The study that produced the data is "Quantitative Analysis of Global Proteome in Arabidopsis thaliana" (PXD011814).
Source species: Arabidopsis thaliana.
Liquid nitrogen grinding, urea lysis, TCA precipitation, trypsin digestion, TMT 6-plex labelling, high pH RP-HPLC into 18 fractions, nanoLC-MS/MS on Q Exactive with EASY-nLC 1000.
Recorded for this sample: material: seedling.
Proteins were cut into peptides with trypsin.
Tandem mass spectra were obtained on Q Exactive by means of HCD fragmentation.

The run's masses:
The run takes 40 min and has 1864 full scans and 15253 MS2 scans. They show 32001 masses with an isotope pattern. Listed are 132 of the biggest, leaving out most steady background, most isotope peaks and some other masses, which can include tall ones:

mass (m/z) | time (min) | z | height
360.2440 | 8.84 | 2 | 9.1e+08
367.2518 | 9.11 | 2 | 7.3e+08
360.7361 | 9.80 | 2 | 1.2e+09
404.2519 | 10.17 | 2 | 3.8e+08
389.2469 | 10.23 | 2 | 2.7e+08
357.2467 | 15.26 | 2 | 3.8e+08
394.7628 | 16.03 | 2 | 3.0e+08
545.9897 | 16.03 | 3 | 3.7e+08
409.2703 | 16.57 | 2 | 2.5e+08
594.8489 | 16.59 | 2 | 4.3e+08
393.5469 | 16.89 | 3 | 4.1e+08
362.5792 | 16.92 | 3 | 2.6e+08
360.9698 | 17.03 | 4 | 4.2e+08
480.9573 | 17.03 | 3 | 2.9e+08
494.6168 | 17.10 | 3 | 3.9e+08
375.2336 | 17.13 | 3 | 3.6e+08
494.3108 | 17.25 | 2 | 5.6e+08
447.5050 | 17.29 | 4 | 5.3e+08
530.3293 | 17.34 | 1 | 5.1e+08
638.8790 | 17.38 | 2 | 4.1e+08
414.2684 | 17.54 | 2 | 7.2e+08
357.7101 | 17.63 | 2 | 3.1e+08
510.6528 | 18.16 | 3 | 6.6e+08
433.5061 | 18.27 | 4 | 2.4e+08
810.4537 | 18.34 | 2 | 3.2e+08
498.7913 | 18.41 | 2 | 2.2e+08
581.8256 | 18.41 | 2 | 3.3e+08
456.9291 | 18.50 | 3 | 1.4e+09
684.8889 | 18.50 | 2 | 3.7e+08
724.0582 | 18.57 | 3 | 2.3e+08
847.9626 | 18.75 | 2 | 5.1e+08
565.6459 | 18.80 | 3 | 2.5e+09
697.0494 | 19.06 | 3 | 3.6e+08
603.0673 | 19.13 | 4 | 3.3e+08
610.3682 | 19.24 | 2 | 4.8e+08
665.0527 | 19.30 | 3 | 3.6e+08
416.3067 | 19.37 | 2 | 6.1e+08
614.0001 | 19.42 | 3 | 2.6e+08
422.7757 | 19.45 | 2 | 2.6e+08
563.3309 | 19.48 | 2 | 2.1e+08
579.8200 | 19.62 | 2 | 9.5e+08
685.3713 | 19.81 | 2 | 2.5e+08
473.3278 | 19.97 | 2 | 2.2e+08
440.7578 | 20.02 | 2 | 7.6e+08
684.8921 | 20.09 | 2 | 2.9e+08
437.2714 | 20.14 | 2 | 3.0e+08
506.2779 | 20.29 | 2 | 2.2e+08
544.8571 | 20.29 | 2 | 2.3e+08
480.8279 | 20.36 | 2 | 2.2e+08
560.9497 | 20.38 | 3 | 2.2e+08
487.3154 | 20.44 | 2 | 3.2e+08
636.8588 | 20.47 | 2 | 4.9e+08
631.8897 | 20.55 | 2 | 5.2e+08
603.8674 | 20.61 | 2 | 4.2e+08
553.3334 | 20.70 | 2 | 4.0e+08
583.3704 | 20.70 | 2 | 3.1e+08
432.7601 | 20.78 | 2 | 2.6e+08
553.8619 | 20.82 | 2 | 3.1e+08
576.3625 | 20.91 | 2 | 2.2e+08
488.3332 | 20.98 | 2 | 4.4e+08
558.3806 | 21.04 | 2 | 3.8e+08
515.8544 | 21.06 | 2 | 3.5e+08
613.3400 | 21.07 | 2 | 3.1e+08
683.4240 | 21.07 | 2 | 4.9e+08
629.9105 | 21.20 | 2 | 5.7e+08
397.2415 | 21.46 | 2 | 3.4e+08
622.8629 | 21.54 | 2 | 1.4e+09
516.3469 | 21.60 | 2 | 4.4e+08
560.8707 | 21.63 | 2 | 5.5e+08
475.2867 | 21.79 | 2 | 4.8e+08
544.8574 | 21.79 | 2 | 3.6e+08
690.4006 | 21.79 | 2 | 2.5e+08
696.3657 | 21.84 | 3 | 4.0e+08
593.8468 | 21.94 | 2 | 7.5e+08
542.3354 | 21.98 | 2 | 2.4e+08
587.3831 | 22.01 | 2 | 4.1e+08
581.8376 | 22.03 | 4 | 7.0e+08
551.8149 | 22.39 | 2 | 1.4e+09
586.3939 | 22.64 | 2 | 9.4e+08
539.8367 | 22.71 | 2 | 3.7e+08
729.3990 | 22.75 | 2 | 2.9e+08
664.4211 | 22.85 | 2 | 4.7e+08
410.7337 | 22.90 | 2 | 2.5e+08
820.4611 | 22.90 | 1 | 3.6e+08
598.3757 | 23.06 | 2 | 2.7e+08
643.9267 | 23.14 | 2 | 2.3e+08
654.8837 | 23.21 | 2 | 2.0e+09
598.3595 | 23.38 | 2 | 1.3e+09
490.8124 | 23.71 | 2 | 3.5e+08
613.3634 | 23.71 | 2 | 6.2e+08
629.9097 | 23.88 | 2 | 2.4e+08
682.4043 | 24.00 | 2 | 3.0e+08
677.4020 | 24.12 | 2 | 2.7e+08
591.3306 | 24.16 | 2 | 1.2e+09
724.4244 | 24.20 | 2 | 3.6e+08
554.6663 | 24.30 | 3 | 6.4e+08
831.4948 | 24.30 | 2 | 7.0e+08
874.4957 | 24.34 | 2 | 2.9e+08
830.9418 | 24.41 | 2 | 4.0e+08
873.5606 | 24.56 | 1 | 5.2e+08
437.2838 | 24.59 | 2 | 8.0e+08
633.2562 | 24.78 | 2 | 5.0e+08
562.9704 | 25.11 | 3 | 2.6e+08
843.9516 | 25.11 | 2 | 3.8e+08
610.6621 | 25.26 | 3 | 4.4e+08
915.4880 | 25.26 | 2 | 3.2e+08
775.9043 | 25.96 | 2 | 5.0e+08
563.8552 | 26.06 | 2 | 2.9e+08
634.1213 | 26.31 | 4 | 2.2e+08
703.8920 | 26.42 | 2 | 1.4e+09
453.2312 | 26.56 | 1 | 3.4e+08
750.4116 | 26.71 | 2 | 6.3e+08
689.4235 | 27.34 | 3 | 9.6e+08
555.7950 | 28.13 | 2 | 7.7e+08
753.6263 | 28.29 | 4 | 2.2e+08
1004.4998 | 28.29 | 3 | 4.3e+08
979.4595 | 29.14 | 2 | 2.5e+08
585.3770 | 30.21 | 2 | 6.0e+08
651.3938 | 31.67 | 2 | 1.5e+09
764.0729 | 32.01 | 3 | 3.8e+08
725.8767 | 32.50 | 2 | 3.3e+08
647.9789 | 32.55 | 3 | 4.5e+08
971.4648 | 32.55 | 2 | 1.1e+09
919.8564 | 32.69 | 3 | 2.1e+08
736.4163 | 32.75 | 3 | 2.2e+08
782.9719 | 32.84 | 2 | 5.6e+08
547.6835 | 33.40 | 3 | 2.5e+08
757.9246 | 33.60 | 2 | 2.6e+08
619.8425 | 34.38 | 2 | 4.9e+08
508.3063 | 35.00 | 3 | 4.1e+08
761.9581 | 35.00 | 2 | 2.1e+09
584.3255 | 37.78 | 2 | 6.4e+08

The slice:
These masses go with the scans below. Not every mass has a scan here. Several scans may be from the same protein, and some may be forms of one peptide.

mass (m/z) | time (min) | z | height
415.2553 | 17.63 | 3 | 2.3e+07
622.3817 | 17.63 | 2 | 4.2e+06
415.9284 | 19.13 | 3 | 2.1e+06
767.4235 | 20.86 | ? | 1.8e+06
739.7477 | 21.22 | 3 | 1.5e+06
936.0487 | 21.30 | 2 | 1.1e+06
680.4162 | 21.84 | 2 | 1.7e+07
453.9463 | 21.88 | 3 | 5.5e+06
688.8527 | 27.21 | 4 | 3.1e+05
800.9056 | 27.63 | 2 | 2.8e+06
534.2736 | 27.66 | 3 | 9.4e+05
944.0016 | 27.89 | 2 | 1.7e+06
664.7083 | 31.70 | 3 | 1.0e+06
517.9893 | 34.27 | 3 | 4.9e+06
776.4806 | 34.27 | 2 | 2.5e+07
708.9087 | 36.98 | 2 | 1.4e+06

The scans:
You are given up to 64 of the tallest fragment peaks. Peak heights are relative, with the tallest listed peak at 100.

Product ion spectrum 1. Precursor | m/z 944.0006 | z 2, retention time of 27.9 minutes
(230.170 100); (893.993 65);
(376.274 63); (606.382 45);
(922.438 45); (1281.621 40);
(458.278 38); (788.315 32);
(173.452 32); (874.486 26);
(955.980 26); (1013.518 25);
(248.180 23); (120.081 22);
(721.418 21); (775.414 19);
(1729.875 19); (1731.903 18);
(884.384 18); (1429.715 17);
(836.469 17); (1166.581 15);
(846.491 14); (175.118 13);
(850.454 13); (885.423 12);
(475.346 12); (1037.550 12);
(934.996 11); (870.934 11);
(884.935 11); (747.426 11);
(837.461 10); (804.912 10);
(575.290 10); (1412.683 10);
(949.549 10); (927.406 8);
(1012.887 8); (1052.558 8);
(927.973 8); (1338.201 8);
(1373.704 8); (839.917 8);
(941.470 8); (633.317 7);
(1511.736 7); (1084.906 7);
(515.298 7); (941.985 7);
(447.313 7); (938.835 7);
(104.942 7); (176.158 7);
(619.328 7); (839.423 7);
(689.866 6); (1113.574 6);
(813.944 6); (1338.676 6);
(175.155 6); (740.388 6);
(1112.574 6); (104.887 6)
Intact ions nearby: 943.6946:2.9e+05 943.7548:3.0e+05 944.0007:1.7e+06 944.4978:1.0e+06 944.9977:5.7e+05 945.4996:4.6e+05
Annotated peaks: no ion series assigned
Match: not identified

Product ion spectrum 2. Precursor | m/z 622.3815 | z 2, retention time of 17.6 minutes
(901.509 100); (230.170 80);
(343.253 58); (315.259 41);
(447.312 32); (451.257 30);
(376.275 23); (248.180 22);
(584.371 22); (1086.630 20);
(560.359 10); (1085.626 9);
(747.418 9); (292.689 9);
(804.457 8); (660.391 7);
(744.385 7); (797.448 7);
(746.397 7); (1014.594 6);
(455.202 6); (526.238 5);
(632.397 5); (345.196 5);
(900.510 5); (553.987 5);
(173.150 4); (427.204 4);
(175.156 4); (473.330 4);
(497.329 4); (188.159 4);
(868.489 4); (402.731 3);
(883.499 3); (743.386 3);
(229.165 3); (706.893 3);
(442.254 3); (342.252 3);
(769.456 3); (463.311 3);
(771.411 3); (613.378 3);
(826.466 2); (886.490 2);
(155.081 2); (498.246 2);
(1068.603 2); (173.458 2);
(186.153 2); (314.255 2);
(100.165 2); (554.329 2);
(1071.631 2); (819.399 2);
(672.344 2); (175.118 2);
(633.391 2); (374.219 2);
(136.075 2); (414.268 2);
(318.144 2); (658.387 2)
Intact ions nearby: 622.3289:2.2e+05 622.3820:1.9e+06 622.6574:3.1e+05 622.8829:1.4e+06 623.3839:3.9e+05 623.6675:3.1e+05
Annotated peaks:
376.28: y_1
447.31: y_2
584.37: y_3
374.22: y_4++
804.46: y_5
402.73: y_5++
901.51: y_6
451.26: y_6++
343.25: b_1
497.33: b_3
660.39: b_4
797.45: b_5
868.49: b_6
315.26: a_1
632.40: a_4
769.46: a_5
613.38: p-H2O++
155.08: internal-PG
318.14: internal-PGY
455.20: internal-PGYH
526.24: internal-PGYHA
136.08: Imm-Y
230.17: tag ion
Match: (tmt)-LPGYHAK(tmt) (confidence 99%)
Protein: Dehydrin ERD10 (ERD10, P42759) (or a close relative)

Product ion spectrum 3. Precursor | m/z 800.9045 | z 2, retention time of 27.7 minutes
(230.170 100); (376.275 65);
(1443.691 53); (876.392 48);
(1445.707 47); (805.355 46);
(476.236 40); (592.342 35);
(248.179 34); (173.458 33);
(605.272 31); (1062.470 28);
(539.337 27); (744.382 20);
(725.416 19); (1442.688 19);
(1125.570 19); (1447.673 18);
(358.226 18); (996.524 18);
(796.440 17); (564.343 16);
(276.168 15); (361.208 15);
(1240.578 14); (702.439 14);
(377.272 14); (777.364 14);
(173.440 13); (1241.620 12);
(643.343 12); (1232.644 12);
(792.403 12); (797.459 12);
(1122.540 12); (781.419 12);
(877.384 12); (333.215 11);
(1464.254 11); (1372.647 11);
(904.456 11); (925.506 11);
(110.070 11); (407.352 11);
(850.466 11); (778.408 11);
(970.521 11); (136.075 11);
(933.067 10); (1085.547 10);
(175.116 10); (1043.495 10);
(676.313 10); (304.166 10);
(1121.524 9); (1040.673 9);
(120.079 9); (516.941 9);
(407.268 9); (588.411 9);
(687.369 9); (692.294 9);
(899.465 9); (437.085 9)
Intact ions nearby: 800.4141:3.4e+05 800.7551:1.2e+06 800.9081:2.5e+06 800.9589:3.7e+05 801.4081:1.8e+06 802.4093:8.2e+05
Annotated peaks:
376.28: y_1
539.34: y_2
725.42: y_3
796.44: y_4
925.51: y_5
996.52: y_6
1125.57: y_7
361.21: b_1
476.24: b_2
605.27: b_3
676.31: b_4
805.36: b_5
876.39: b_6
1062.47: b_7
333.22: a_1
777.36: a_5
136.08: Imm-Y
230.17: tag ion
Match: (tmt)-MDEAEAWYK(tmt) (confidence 99%)
Protein: Small ribosomal subunit protein mS78 (rPPR3a) (At1g55890, Q9LG23)

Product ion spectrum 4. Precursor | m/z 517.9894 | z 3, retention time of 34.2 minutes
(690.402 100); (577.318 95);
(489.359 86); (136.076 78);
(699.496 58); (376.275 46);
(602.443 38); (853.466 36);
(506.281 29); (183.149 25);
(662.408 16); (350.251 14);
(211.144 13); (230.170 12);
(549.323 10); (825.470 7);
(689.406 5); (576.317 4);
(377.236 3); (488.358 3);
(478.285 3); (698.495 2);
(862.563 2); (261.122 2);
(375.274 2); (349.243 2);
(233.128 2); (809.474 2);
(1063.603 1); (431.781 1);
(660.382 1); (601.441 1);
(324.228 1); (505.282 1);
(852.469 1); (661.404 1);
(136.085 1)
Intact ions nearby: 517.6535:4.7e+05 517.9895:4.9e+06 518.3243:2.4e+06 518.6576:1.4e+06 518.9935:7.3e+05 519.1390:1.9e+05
Annotated peaks:
376.28: y_1
489.36: y_2
602.44: y_3
699.50: y_4
350.25: y_4++
862.56: y_5
431.78: y_5++
377.24: b_1
506.28: b_2
577.32: b_3
690.40: b_4
853.47: b_5
1063.60: b_7
349.24: a_1
478.29: a_2
549.32: a_3
662.41: a_4
825.47: a_5
183.15: internal-PL-CO
211.14: internal-PL
233.13: internal-YP-CO
261.12: internal-YP
324.23: internal-PLL
136.08: Imm-Y
230.17: tag ion
Match: (tmt)-FEAIYPLLK(tmt) (confidence 99%)
Protein: At1g70770 (F15H11.2, Q9S791)

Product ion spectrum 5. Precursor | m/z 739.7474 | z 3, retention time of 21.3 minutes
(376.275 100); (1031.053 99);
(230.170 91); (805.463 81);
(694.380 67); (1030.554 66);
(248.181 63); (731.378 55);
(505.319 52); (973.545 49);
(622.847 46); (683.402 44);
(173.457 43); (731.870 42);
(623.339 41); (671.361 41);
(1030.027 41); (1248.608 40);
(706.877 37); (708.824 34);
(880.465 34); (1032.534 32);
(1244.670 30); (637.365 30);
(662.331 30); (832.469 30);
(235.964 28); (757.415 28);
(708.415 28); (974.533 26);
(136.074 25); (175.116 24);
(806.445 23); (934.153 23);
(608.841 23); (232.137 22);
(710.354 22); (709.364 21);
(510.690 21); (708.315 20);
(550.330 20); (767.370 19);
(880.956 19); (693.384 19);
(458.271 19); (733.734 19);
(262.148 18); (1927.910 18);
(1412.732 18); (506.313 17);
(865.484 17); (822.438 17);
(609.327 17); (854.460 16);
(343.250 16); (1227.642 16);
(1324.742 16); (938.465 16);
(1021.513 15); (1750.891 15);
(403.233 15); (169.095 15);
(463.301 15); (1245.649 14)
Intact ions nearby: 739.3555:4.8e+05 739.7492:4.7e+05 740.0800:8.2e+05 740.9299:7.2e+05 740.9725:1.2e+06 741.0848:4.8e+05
Annotated peaks:
376.28: y_1
463.30: y_2
550.33: y_3
637.37: y_4
708.42: y_5
805.46: y_6
403.23: y_6++
973.55: y_8
880.47: y_15++
343.25: b_1
458.27: b_2
1244.67: b_9
622.85: b_9++
671.36: b_10++
1412.73: b_11
706.88: b_11++
1248.61: y_10-NH3
1227.64: b_9-NH3
733.73: p-H2O+++
136.07: Imm-Y
230.17: tag ion
Match: (tmt)-LDGRPLAYEPAPASSSK(tmt) (confidence 99%)
Protein: hypothetical protein (At2g21270, A0A5S9WZU6)

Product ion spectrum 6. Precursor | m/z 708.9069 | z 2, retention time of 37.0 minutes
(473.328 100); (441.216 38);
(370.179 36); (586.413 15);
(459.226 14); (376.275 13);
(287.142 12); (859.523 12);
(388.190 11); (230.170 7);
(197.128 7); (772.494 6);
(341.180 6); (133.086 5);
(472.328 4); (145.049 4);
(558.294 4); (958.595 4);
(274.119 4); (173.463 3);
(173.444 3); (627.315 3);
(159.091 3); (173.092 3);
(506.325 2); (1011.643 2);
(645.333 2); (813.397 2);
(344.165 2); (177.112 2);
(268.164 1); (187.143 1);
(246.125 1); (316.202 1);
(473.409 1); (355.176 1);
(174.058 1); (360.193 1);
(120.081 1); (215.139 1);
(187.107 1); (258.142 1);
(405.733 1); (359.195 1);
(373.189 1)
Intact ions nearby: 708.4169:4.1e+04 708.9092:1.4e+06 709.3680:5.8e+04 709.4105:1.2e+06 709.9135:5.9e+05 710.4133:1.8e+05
Annotated peaks:
376.28: y_1
473.33: y_2
586.41: y_3
772.49: y_4
859.52: y_5
958.60: y_6
174.06: b_1
287.14: b_2
388.19: b_3
459.23: b_4
558.29: b_5
645.33: b_6
370.18: b_3-H2O
441.22: b_4-H2O
627.32: b_6-H2O
813.40: b_7-H2O
360.19: a_3
173.09: internal-TA
187.11: internal-VS
187.14: internal-IT-CO
197.13: internal-IT-H2O
215.14: internal-IT
246.13: internal-SW-CO
258.14: internal-AVS
274.12: internal-SW
355.18: internal-VSW-H2O
359.20: internal-TAVS
373.19: internal-VSW
159.09: Imm-W
230.17: tag ion
Match: (ac)-MITAVSWIPK(tmt) (confidence 99%)
Protein: Uncharacterized protein AT4g18900 (At4g18900, O49405)

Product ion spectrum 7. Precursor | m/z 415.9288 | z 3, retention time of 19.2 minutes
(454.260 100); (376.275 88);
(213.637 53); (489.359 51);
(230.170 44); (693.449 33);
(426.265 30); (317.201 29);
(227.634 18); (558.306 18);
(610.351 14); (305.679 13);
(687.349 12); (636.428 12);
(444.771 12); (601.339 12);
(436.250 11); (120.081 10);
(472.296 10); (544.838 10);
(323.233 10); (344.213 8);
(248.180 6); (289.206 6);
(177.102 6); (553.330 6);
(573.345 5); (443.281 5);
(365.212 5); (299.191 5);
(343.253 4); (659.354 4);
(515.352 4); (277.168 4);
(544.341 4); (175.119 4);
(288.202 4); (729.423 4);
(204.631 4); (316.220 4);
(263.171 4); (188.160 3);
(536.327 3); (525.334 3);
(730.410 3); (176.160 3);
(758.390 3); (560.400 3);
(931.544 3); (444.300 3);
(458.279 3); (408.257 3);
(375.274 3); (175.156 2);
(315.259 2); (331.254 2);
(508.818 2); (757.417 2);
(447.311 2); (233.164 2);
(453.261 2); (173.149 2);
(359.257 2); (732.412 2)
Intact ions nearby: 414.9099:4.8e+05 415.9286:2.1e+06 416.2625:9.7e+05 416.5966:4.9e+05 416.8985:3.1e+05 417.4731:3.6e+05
Annotated peaks:
376.28: y_1
489.36: y_2
636.43: y_3
693.45: y_4
317.20: b_1
454.26: b_2
227.63: b_2++
553.33: b_3
277.17: b_3++
610.35: b_4
305.68: b_4++
757.42: b_5
436.25: b_2-H2O
289.21: a_1
426.27: a_2
525.33: a_3
729.42: a_5
120.08: Imm-F
230.17: tag ion
Match: (tmt)-SHVGFLK(tmt) (confidence 99%)
Protein: Uncharacterized protein At3g21300 (At3g21300, Q8RXV6)

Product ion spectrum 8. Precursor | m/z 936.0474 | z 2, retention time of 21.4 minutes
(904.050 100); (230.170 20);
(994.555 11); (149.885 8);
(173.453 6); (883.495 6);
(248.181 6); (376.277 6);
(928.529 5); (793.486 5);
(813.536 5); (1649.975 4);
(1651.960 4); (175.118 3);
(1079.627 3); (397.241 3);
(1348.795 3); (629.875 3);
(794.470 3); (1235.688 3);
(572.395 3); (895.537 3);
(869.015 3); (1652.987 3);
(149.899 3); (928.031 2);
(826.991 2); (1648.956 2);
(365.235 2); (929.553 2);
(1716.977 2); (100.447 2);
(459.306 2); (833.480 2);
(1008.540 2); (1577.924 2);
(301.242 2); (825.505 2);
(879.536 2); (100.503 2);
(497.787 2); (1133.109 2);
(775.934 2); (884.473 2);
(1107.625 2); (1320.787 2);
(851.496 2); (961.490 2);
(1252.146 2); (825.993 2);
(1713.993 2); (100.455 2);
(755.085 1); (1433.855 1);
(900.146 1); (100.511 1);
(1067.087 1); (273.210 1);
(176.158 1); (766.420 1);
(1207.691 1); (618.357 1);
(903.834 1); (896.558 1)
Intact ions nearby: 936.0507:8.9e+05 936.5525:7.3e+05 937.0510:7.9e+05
Annotated peaks:
376.28: y_1
879.54: b_3
994.56: b_4
497.79: b_4++
1107.63: b_5
1235.69: b_6
618.36: b_6++
1348.80: b_7
572.40: y_3-CH4SO
813.54: y_5-CH4SO
365.24: a_1
1320.79: a_7
904.05: p-CH4SO++
230.17: tag ion
Match: (tmt)-YK(tmt)EDIQLM(ox)K(tmt) (confidence 55%); else other (confidence 45%)
Protein: Beta-glucosidase 21 (BGLU21, Q9C525) (or a close relative), if the peptide is right

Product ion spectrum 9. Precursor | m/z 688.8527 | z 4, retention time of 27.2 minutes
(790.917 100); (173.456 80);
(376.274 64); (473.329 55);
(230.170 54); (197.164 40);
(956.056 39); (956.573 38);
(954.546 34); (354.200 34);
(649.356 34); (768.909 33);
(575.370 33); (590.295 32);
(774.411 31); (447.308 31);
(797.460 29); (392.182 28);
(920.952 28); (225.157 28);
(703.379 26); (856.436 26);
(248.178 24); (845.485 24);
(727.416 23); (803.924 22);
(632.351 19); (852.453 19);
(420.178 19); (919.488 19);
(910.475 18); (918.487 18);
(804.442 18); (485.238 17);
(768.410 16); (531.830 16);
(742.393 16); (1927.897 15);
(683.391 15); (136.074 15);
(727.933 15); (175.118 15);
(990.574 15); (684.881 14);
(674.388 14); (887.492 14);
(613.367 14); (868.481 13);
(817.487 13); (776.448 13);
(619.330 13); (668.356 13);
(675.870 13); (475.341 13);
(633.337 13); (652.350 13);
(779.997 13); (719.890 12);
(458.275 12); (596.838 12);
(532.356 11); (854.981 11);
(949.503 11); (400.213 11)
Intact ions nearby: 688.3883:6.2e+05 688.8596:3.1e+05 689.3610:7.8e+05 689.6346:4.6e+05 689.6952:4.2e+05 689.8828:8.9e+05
Annotated peaks:
376.27: y_1
475.34: y_2
531.83: y_5++
613.37: y_6++
727.42: y_8++
590.30: b_4
703.38: b_5
774.41: b_6
136.07: Imm-Y
230.17: tag ion
Match: (tmt)-SSADLAC(cam)DSYDLYK(tmt)DDVK(tmt) (confidence 99%)
Protein: Myrosinase 5 (TGG5, Q3ECS3)

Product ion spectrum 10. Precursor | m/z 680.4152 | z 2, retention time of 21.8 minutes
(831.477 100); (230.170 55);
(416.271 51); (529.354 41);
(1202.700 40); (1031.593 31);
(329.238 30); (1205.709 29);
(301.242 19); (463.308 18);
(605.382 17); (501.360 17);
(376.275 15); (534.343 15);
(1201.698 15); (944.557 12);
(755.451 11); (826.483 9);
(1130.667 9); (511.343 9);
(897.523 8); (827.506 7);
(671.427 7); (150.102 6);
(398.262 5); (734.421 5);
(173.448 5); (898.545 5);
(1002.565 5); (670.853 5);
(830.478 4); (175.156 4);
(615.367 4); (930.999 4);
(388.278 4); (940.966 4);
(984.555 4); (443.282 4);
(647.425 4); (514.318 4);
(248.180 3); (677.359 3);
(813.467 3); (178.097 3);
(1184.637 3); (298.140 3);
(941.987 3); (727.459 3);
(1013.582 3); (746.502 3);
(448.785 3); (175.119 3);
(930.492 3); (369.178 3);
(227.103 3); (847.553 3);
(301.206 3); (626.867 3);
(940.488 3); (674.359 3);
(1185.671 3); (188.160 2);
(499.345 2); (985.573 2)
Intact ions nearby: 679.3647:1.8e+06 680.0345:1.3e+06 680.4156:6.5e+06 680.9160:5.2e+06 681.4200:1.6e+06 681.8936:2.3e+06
Annotated peaks:
376.28: y_1
463.31: y_2
534.34: y_3
605.38: y_4
734.42: y_5
831.48: y_6
944.56: y_7
1031.59: y_8
329.24: b_1
416.27: b_2
529.35: b_3
755.45: b_5
826.48: b_6
897.52: b_7
984.56: b_8
813.47: y_6-H2O
1013.58: y_8-H2O
398.26: b_2-H2O
511.34: b_3-H2O
301.24: a_1
388.28: a_2
501.36: a_3
727.46: a_5
227.10: internal-PE
298.14: internal-PEA
369.18: internal-PEAA
230.17: tag ion
Match: (tmt)-VSLPEAASK(tmt) (confidence 99%)
Protein: At1g70770 (F15H11.2, Q9S791)

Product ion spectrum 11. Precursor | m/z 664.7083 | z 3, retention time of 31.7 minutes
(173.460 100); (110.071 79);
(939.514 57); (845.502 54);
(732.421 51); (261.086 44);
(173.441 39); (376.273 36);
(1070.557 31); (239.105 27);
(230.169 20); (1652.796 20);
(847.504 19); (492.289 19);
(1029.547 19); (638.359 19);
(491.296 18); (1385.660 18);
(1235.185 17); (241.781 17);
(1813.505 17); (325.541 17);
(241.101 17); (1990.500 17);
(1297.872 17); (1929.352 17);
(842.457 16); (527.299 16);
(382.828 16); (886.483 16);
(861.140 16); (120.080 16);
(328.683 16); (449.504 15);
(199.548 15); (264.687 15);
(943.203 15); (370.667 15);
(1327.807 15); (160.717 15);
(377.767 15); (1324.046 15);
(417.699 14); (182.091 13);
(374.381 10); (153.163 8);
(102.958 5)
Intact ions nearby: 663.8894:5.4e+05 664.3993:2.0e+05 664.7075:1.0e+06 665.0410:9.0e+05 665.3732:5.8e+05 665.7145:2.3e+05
Annotated peaks:
376.27: y_1
491.30: y_2
638.36: y_3
842.46: y_5
939.51: y_6
732.42: b_5
845.50: b_6
527.30: b_8++
110.07: Imm-H
120.08: Imm-F
230.17: tag ion
Match: (tmt)-NFALGLHAPGFFDK(tmt) (confidence 99%)
Protein: Uncharacterized protein At3g21300 (At3g21300, Q8RXV6)

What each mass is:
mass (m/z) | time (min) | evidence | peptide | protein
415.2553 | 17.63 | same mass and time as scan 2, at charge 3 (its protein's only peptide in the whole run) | (tmt)-LPGYHAK(tmt) | ERD10 (or a close relative) (rests on one peptide)
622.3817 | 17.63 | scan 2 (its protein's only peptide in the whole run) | (tmt)-LPGYHAK(tmt) | ERD10 (or a close relative) (rests on one peptide)
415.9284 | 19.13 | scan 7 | (tmt)-SHVGFLK(tmt) | Uncharacterized protein At3g21300 (Q8RXV6)
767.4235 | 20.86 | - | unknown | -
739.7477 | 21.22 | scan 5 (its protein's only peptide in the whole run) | (tmt)-LDGRPLAYEPAPASSSK(tmt) | hypothetical protein (A0A5S9WZU6) (rests on one peptide)
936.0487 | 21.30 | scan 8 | (tmt)-YK(tmt)EDIQLM(ox)K(tmt) (uncertain) | BGLU21 (or a close relative), if the peptide is right
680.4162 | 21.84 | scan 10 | (tmt)-VSLPEAASK(tmt) | F15H11.2
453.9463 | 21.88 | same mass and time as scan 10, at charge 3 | (tmt)-VSLPEAASK(tmt) | F15H11.2
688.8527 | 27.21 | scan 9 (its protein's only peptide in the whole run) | (tmt)-SSADLAC(cam)DSYDLYK(tmt)DDVK(tmt) | TGG5 (rests on one peptide)
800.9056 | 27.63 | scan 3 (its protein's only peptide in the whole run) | (tmt)-MDEAEAWYK(tmt) | At1g55890 (rests on one peptide)
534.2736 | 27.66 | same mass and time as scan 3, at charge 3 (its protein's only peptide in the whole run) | (tmt)-MDEAEAWYK(tmt) | At1g55890 (rests on one peptide)
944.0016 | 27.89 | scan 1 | unknown | -
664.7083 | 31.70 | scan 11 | (tmt)-NFALGLHAPGFFDK(tmt) | Uncharacterized protein At3g21300 (Q8RXV6)
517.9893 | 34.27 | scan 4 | (tmt)-FEAIYPLLK(tmt) | F15H11.2
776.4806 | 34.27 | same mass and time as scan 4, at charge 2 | (tmt)-FEAIYPLLK(tmt) | F15H11.2
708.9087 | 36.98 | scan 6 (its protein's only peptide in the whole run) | (ac)-MITAVSWIPK(tmt) | Uncharacterized protein AT4g18900 (O49405) (rests on one peptide)

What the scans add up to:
- Scans 4 and 10: 2 peptides of At1g70770 (F15H11.2, Q9S791). These scans cover residues 137-145 and 403-411 of its 610 residues.
- Scans 7 and 11: 2 peptides of Uncharacterized protein At3g21300 (At3g21300, Q8RXV6). These scans cover residues 237-250 and 289-295 of its 564 residues.